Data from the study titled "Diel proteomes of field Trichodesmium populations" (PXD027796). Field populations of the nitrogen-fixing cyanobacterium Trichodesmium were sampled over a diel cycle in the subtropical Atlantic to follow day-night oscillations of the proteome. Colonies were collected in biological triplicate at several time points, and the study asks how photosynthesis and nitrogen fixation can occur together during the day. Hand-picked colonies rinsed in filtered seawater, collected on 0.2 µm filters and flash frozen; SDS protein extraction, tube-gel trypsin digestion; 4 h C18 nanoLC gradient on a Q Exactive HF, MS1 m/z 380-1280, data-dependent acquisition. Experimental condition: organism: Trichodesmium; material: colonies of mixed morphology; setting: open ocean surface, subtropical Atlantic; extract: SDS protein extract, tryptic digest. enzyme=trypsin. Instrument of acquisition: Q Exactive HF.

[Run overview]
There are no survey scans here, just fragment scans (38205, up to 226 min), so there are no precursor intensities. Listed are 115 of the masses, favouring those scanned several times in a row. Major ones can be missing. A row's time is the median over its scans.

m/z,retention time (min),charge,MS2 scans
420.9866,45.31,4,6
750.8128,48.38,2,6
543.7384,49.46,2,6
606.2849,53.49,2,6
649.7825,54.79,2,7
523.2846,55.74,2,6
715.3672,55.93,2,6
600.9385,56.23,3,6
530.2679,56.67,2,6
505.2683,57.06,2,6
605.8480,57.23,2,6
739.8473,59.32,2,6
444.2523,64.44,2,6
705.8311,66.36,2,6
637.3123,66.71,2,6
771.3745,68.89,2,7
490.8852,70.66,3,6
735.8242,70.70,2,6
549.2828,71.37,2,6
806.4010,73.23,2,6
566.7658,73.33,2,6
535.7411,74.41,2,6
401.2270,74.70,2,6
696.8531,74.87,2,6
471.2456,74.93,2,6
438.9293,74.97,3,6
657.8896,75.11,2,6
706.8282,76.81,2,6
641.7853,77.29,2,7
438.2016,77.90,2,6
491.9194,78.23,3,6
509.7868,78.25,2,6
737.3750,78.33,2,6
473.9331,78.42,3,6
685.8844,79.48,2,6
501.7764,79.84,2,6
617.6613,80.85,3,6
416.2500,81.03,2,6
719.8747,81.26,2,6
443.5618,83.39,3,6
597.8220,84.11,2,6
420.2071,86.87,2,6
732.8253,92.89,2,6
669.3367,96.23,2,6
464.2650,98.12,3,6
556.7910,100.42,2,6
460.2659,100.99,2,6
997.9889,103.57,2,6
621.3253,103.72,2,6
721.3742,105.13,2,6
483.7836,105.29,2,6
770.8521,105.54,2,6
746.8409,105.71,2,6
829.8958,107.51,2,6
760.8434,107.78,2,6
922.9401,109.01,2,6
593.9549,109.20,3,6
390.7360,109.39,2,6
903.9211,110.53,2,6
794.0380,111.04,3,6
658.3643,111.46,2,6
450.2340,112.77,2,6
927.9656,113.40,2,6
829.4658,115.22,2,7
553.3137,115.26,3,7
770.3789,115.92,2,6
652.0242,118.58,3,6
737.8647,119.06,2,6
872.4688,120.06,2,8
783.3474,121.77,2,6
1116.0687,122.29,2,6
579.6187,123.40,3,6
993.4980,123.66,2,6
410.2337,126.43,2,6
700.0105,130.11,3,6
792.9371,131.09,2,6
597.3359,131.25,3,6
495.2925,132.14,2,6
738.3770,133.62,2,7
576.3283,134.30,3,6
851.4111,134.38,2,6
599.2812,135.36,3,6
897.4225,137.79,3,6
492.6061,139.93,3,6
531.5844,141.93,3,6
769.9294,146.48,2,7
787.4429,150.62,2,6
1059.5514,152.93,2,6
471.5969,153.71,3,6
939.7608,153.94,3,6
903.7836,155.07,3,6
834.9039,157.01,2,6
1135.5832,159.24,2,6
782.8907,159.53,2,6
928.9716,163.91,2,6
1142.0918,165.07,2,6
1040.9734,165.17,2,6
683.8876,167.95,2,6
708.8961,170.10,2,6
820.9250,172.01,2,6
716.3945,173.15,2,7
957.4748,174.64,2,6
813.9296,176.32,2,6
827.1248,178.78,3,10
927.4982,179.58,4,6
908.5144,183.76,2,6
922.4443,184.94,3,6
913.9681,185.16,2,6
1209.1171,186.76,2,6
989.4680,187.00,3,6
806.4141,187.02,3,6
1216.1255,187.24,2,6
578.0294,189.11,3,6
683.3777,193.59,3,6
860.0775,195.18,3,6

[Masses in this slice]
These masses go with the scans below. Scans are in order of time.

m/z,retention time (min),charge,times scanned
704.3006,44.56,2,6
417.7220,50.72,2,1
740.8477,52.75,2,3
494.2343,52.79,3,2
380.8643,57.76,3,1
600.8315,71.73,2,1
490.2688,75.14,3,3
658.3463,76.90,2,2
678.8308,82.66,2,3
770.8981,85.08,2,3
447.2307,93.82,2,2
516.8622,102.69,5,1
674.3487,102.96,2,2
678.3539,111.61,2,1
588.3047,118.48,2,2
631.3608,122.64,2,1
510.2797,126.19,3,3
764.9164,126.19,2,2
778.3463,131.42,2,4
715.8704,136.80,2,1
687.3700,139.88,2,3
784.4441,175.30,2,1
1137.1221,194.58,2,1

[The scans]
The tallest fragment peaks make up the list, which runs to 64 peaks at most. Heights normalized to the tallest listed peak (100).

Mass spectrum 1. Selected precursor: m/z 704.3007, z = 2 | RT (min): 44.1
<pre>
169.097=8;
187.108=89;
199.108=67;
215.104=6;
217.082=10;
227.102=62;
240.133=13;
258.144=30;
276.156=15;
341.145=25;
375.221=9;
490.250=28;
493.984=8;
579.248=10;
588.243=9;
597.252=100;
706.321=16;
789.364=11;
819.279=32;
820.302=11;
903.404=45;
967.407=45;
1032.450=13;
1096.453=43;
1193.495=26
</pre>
Assigned peaks: 276.156 y2 +EK, 375.221 y3 +V, 490.250 y4 +D, 706.321 y6 +TD, 967.407 y8 +NM(+15.99), 1096.453 y9 +E, 1193.495 y10 +P, 597.252 y10(2+), 215.104 b2 +DV, 258.144 y2-18, 588.243 y5-17, 789.364 y7-64, 903.404 y8-64, 1032.450 y9-64, 187.108 a2, 199.108 int. PE-28, 217.082 int. TD, 227.102 int. PE, 341.145 int. PEN
Match: DVPENM(+15.99)TDDVEK
Confidence: near certain, 99%

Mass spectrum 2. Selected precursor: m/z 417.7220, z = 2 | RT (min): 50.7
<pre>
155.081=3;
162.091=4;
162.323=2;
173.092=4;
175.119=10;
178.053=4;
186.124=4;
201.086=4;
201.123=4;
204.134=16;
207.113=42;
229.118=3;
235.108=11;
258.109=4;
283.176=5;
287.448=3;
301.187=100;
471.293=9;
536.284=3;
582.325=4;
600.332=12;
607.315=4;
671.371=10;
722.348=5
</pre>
Assigned peaks: 204.134 y2 +GK, 301.187 y3 +P, 471.293 y5 +GL, 600.332 y6 +E, 671.371 y7 +A, 235.108 b2 +YA, 186.124 y2-18, 283.176 y3-18, 582.325 y6-18, 207.113 a2, 155.081 int. PG, 173.092 int. AE-28, 201.086 int. AE, 258.109 int. AEG
Match: YAEGLPGK
Confidence: near certain, 99%

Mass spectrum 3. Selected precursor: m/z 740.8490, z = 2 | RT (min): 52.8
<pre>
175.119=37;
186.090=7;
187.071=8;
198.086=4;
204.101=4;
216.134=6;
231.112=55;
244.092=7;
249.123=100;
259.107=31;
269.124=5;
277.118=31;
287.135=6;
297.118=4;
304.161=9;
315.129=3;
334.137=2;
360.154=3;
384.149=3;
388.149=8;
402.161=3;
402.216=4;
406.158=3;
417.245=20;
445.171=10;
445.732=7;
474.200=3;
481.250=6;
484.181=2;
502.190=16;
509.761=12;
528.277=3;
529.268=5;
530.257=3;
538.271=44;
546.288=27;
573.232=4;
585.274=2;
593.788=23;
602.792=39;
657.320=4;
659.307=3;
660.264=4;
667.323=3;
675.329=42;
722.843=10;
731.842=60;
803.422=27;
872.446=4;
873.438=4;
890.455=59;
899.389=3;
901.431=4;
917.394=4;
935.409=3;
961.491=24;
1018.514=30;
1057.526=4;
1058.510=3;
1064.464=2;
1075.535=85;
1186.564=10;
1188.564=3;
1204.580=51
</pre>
Assigned peaks: 175.119 y1 +R, 304.161 y2 +E, 417.245 y3 +I, 546.288 y4 +E, 675.329 y5 +E, 803.422 y6 +K, 402.216 y6(2+), 890.455 y7 +S, 445.732 y7(2+), 961.491 y8 +A, 481.250 y8(2+), 1018.514 y9 +G, 509.761 y9(2+), 1075.535 y10 +G, 538.271 y10(2+), 1204.580 y11 +E, 602.792 y11(2+), 277.118 b2 +EF, 406.158 b3 +E, 935.409 b9, 287.135 y2-17, 528.277 y4-18, 657.320 y5-18, 872.446 y7-18, 1057.526 y10-18, 1058.510 y10-17, 1186.564 y11-18, 593.788 y11-18(2+), 667.323 y12-18(2+), 259.107 b2-18, 388.149 b3-18, 445.171 b4-18, 502.190 b5-18, 573.232 b6-18, 660.264 b7-18, 917.394 b9-18, 249.123 a2, 731.842 prec-18(2+), 187.071 int. EG, 216.134 int. SK, 244.092 int. EGG, 315.129 int. EGGA, 334.137 int. FEG
Match: EFEGGASKEEIER
Confidence: near certain, 99%

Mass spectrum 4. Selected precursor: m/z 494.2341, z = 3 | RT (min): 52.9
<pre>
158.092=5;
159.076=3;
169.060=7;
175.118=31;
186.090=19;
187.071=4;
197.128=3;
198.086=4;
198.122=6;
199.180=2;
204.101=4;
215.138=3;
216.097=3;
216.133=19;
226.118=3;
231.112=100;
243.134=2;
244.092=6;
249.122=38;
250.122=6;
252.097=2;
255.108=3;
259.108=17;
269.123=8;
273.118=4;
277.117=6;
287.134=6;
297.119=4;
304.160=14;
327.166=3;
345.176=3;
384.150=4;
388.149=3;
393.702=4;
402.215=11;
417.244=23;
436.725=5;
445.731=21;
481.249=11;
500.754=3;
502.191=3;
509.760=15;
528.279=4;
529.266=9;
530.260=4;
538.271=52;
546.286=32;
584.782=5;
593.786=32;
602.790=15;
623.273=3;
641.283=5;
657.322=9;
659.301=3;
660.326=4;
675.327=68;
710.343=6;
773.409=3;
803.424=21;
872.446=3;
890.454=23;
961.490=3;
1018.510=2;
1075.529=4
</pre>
Same neutral mass as scan 3, in a different charge state and at about the same time. The peaks in common include scan 3's y7(2+), y8, y8(2+), y9, y9(2+), y10, y10(2+) and y11(2+).
Assigned peaks: 175.118 y1 +R, 304.160 y2 +E, 417.244 y3 +I, 546.286 y4 +E, 675.327 y5 +E, 803.424 y6 +K, 402.215 y6(2+), 890.454 y7 +S, 445.731 y7(2+), 961.490 y8 +A, 481.249 y8(2+), 1018.510 y9 +G, 509.760 y9(2+), 1075.529 y10 +G, 538.271 y10(2+), 602.790 y11(2+) +E, 277.117 b2 +EF, 158.092 y1-17, 287.134 y2-17, 528.279 y4-18, 657.322 y5-18, 393.702 y6-17(2+), 872.446 y7-18, 436.725 y7-18(2+), 500.754 y9-18(2+), 593.786 y11-18(2+), 259.108 b2-18, 388.149 b3-18, 502.191 b5-18, 249.122 a2, 159.076 int. AS, 169.060 int. EG-18, 187.071 int. EG, 198.086 int. GAS-18, 198.122 int. SK-18, 215.138 int. EI-28, 216.097 int. GAS, 216.133 int. SK, 243.134 int. EI, 244.092 int. EGG, 273.118 int. GGAS, 327.166 int. SKE-18, 345.176 int. SKE
Match: EFEGGASKEEIER
Confidence: near certain, 99%

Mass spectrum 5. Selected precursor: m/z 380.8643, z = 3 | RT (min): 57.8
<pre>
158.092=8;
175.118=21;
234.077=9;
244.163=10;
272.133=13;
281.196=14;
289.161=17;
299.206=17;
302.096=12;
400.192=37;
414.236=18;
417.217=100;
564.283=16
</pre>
Assigned peaks: 175.118 y1 +R, 289.161 y2 +N, 417.217 y3 +Q, 564.283 y4 +F, 299.206 b3 +KAV, 414.236 b4 +D, 158.092 y1-17, 272.133 y2-17, 400.192 y3-17, 281.196 b3-18
Match: KAVDYFQNR
Confidence: near certain, 99%

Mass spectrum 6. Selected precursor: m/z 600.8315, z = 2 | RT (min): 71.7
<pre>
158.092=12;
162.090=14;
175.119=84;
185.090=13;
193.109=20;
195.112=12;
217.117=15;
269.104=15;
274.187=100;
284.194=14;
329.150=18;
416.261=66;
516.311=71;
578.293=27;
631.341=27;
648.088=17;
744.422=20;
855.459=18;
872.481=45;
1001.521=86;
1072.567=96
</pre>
Assigned peaks: 175.119 y1 +R, 274.187 y2 +V, 516.311 y4 +LE, 631.341 y5 +D, 744.422 y6 +I, 872.481 y7 +Q, 1001.521 y8 +E, 1072.567 y9 +A, 158.092 y1-17, 855.459 y7-17
Match: KAEQIDLEVR
Confidence: near certain, 99%

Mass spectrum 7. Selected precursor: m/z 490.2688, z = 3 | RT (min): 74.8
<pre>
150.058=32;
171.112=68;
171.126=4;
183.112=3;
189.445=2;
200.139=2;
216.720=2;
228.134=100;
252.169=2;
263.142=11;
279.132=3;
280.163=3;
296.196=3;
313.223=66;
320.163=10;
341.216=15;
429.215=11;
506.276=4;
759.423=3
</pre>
Assigned peaks: none made
Match: not identified

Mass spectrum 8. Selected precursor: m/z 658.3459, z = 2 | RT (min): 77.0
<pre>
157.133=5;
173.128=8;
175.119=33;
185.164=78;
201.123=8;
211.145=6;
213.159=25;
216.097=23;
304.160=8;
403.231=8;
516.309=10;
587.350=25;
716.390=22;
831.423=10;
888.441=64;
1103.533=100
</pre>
Assigned peaks: 175.119 y1 +R, 304.160 y2 +E, 403.231 y3 +V, 516.309 y4 +L, 587.350 y5 +A, 716.390 y6 +E, 831.423 y7 +D, 888.441 y8 +G, 1103.533 y10 +SQ, 213.159 b2 +VI, 185.164 a2, 173.128 int. IS-28, 201.123 int. IS, 216.097 int. SQ
Match: VISQGDEALVER
Confidence: near certain, 99%

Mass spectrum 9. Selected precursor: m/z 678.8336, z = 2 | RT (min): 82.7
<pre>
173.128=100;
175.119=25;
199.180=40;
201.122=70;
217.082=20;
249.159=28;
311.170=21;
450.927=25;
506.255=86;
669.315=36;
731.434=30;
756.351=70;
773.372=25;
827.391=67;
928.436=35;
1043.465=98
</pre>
Assigned peaks: 506.255 y5, 669.315 y6 +Y, 756.351 y7 +S, 827.391 y8 +A, 928.436 y9 +T, 1043.465 y10 +D, 201.122 b2 +LS, 173.128 a2, 217.082 int. DT
Match: LSIDTASYGTNSK
Confidence: near certain, 99%

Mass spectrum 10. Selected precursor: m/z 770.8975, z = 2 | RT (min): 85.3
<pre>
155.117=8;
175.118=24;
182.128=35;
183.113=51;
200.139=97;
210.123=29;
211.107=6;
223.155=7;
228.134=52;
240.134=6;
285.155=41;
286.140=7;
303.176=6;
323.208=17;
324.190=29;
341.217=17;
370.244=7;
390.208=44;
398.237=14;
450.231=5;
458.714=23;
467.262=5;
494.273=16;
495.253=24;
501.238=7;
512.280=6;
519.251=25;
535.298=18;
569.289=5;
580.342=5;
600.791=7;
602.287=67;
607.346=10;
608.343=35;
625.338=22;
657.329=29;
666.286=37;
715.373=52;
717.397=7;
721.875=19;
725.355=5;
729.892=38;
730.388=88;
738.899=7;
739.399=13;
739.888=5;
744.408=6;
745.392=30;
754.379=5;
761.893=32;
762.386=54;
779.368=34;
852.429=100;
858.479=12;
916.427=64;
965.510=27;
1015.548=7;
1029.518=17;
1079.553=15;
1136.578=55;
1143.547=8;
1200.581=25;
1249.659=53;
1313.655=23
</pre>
Assigned peaks: none made
Match: no reliable match

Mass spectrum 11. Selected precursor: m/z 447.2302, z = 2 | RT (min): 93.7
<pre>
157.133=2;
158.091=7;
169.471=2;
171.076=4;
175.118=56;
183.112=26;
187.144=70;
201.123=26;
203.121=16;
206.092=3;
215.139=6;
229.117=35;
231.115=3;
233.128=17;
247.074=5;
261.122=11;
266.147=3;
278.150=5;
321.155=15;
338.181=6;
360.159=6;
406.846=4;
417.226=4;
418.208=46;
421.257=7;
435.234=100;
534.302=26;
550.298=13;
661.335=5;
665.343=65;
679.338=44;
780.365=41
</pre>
Assigned peaks: 175.118 y1 +R, 338.181 y2 +Y, 435.234 y3 +P, 534.302 y4 +V, 665.343 y5 +M, 780.365 y6 +D, 229.117 b2 +LD, 360.159 b3 +M, 158.091 y1-17, 321.155 y2-17, 417.226 y3-18, 418.208 y3-17, 201.123 a2, 203.121 int. MV-28, 231.115 int. MV, 233.128 int. PY-28, 247.074 int. DM, 261.122 int. PY
Match: LDMVPYR
Confidence: near certain, 99%

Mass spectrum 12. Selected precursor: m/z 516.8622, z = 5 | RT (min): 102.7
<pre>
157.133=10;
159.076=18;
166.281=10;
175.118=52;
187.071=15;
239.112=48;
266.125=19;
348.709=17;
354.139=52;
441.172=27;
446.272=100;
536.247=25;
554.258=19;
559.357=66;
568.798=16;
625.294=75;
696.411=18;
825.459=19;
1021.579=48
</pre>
Assigned peaks: 175.118 y1 +R, 446.272 y4 +ASL, 559.357 y5 +I, 696.411 y6 +H, 348.709 y6(2+), 825.459 y7 +E, 1021.579 y9 +PV, 239.112 b2 +TH, 354.139 b3 +D, 441.172 b4 +S, 554.258 b5 +I, 625.294 b6 +A, 536.247 b5-18, 159.076 int. AS, 187.071 int. GE, 266.125 int. HQ
Match: THDSIALGEDGPTHQPVEHIASLR
Confidence: very likely, 90%

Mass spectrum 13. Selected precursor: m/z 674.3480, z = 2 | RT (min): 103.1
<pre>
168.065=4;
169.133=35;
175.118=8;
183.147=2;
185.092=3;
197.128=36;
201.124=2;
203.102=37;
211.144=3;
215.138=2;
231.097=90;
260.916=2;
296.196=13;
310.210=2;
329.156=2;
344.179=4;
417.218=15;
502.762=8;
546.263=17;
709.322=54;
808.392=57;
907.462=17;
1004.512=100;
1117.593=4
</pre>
Assigned peaks: 175.118 y1 +R, 417.218 y4 +ANG, 546.263 y5 +E, 709.322 y6 +Y, 808.392 y7 +V, 907.462 y8 +V, 1004.512 y9 +P, 502.762 y9(2+), 1117.593 y10 +L, 231.097 b2 +TE, 344.179 b3 +L, 329.156 y3-17, 203.102 a2, 169.133 int. PV-28, 183.147 int. LP-28, 197.128 int. PV, 211.144 int. LP, 296.196 int. PVV, 310.210 int. LPV
Match: TELPVVYEANGR
Confidence: near certain, 99%

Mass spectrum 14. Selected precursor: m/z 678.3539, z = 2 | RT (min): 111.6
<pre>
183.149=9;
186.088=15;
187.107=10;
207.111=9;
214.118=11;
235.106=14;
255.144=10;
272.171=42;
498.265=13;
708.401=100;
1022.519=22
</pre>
Assigned peaks: 272.171 y2 +PR, 498.265 y4 +PE, 708.401 y6 +PI, 1022.519 y9 +NAE, 235.106 b2 +FS, 255.144 y2-17, 207.111 a2, 186.088 int. NA, 187.107 int. SV, 214.118 int. VN
Match: FSVNAEPIPEPR
Confidence: very likely, 90%

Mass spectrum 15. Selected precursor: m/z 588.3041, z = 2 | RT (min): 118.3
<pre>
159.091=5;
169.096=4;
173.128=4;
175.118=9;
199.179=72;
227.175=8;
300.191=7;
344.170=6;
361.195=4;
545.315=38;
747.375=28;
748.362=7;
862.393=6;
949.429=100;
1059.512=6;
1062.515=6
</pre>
Assigned peaks: 175.118 y1 +R, 361.195 y2 +W, 545.315 y4 +AL, 747.375 y6 +SD, 862.393 y7 +D, 949.429 y8 +S, 1062.515 y9 +I, 227.175 b2 +II, 344.170 y2-17, 199.179 a2, 159.091 Imm-W
Match: IISDSDALWR
Confidence: near certain, 99%

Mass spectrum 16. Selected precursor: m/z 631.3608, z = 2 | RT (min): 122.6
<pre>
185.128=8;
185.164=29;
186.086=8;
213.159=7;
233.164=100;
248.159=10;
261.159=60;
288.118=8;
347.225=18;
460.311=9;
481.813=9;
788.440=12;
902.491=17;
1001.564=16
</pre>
Assigned peaks: 248.159 y2 +TK, 347.225 y3 +V, 460.311 y4 +I, 788.440 y8, 902.491 y9 +N, 1001.564 y10 +V, 261.159 b2 +FL, 233.164 a2, 185.128 int. AI, 185.164 int. LV-28, 186.086 int. NA, 213.159 int. LV
Match: FLVNAGEAIVTK
Confidence: near certain, 99%

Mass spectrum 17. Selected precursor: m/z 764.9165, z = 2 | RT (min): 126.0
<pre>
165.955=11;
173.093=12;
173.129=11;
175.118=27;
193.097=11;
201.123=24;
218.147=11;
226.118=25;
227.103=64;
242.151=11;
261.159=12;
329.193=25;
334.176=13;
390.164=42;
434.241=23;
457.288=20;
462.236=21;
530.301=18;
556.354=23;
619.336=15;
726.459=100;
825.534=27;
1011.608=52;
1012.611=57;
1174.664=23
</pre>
Assigned peaks: 175.118 y1 +R, 329.193 y3 +PG, 457.288 y4 +K, 556.354 y5 +V, 726.459 y7 +AV, 825.534 y8 +V, 1011.608 y9 +W, 1174.664 y10 +Y, 226.118 b3 +GAP, 227.103 int. PE, 390.164 int. PEY, 1012.611 y9 isotope
Match: GAPEYWVAVVKPGR
Confidence: near certain, 99%

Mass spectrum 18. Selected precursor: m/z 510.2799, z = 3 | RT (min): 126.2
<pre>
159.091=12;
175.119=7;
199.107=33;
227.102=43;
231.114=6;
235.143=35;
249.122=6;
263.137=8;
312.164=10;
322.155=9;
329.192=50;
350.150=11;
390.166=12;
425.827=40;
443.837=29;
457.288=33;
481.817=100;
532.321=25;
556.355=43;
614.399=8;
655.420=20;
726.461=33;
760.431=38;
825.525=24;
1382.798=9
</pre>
The same neutral mass as scan 17, in a different charge state and at about the same time. Recurring here: that scan's y1, y3, y4, y5, y7 and y8.
Assigned peaks: 175.119 y1 +R, 329.192 y3 +PG, 457.288 y4 +K, 556.355 y5 +V, 655.420 y6 +V, 726.461 y7 +A, 825.525 y8 +V, 312.164 y3-17, 390.166 int. PEY, 159.091 Imm-W
Match: GAPEYWVAVVKPGR
Confidence: near certain, 99%

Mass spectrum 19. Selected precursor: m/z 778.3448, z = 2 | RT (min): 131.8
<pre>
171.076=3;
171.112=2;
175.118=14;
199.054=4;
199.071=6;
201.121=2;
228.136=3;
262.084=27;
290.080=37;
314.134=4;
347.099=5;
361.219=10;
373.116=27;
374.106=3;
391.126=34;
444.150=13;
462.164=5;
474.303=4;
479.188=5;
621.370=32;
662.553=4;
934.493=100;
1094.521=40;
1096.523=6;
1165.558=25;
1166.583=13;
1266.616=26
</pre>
Assigned peaks: 175.118 y1 +R, 361.219 y3 +SV, 474.303 y4 +L, 621.370 y5 +F, 934.493 y8 +PTD, 1094.521 y9 +C(+57.02), 1165.558 y10 +A, 1266.616 y11 +T, 290.080 b2 +C(+57.02)E, 391.126 b3 +T, 462.164 b4 +A, 373.116 b3-18, 444.150 b4-18, 262.084 a2, 201.121 int. LS, 314.134 int. PTD
Match: C(+57.02)ETAC(+57.02)PTDFLSVR
Confidence: near certain, 99%

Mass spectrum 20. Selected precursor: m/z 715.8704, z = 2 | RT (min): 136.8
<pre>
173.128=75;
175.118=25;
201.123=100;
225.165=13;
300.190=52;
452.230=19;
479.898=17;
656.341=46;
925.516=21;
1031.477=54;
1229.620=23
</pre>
Assigned peaks: 175.118 y1 +R, 452.230 y3 +NY, 1031.477 y8, 1229.620 y10 +VV, 201.123 b2 +SI, 300.190 b3 +V, 173.128 a2
Match: SIVVSTYLDNYR with an M+1 precursor
Confidence: very likely, 90%

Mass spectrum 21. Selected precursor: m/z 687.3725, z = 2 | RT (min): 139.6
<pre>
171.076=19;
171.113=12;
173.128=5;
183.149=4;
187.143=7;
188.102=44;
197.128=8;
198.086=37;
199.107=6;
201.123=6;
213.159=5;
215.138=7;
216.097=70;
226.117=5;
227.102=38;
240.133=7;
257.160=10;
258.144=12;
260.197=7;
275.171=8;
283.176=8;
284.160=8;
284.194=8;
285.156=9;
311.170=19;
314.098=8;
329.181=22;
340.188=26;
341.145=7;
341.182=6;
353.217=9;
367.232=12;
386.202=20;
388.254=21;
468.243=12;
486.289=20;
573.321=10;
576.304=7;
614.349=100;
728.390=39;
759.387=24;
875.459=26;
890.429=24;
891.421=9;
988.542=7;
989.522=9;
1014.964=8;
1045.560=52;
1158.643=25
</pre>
Assigned peaks: 275.171 y2 +QK, 388.254 y3 +L, 614.349 y5 +PE, 728.390 y6 +N, 875.459 y7 +F, 988.542 y8 +L, 1045.560 y9 +G, 1158.643 y10 +L, 216.097 b2 +NT, 329.181 b3 +L, 386.202 b4 +G, 257.160 y2-18, 258.144 y2-17, 198.086 b2-18, 311.170 b3-18, 188.102 a2, 171.113 int. LG, 187.143 int. TL-28, 197.128 int. TL-18, 199.107 int. PE-28, 215.138 int. TL, 227.102 int. PE, 284.194 int. LGL, 340.188 int. PEL, 341.145 int. NPE, 468.243 int. PELQ
Match: NTLGLFNPELQK
Confidence: near certain, 99%

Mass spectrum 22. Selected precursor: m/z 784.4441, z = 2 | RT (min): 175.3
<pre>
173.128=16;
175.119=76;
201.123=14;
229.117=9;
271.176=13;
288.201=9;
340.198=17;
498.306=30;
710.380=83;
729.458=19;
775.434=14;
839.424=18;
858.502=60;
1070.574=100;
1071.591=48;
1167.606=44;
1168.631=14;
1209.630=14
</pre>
Assigned peaks: 175.119 y1 +R, 288.201 y2 +I, 729.458 y6, 858.502 y7 +E, 1070.574 y9 +PD, 229.117 b2 +(+42.01)-VS, 498.306 b4 +IR, 710.380 b6 +PD, 839.424 b7 +E, 1167.606 b10 +ISQ, 271.176 y2-17, 201.123 a2, 775.434 prec-18(2+)
Match: (+42.01)-VSIRPDEISQIIR
Confidence: near certain, 99%

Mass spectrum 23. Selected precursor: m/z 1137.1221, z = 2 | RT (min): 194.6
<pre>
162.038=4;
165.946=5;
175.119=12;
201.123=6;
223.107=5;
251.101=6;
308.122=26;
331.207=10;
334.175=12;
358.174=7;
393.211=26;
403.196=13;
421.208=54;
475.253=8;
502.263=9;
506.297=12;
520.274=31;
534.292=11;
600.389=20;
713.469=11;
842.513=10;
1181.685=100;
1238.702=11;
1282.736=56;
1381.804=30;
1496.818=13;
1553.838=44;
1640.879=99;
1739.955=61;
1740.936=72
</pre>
Assigned peaks: 175.119 y1 +R, 331.207 y3 +GV, 600.389 y6 +GLV, 713.469 y7 +I, 842.513 y8 +E, 1181.685 y11 +PIE, 1282.736 y12 +T, 1381.804 y13 +V, 1496.818 y14 +D, 1553.838 y15 +G, 1640.879 y16 +S, 1739.955 y17 +V, 201.123 b2 +IS, 421.208 b4 +YG, 534.292 b5 +I, 403.196 b4-18, 393.211 a4, 506.297 a5, 223.107 int. SY-28, 251.101 int. SY, 308.122 int. SYG, 334.175 int. YGI
Match: ISYGIVSGDVTPIEEIGLVGVR
Confidence: near certain, 99%

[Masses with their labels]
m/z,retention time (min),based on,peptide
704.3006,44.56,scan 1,DVPENM(+15.99)TDDVEK
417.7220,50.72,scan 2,YAEGLPGK
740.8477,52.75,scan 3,EFEGGASKEEIER
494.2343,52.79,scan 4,EFEGGASKEEIER
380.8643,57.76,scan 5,KAVDYFQNR
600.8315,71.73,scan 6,KAEQIDLEVR
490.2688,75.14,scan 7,not assigned
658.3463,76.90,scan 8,VISQGDEALVER
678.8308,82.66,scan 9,LSIDTASYGTNSK
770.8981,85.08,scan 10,not assigned
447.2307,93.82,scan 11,LDMVPYR
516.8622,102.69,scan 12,THDSIALGEDGPTHQPVEHIASLR
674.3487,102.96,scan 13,TELPVVYEANGR
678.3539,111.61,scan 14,FSVNAEPIPEPR
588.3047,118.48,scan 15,IISDSDALWR
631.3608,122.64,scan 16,FLVNAGEAIVTK
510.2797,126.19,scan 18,GAPEYWVAVVKPGR
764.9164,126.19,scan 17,GAPEYWVAVVKPGR
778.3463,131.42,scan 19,C(+57.02)ETAC(+57.02)PTDFLSVR
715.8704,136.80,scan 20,SIVVSTYLDNYR with an M+1 precursor
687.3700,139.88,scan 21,NTLGLFNPELQK
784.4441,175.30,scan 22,(+42.01)-VSIRPDEISQIIR
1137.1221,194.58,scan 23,ISYGIVSGDVTPIEEIGLVGVR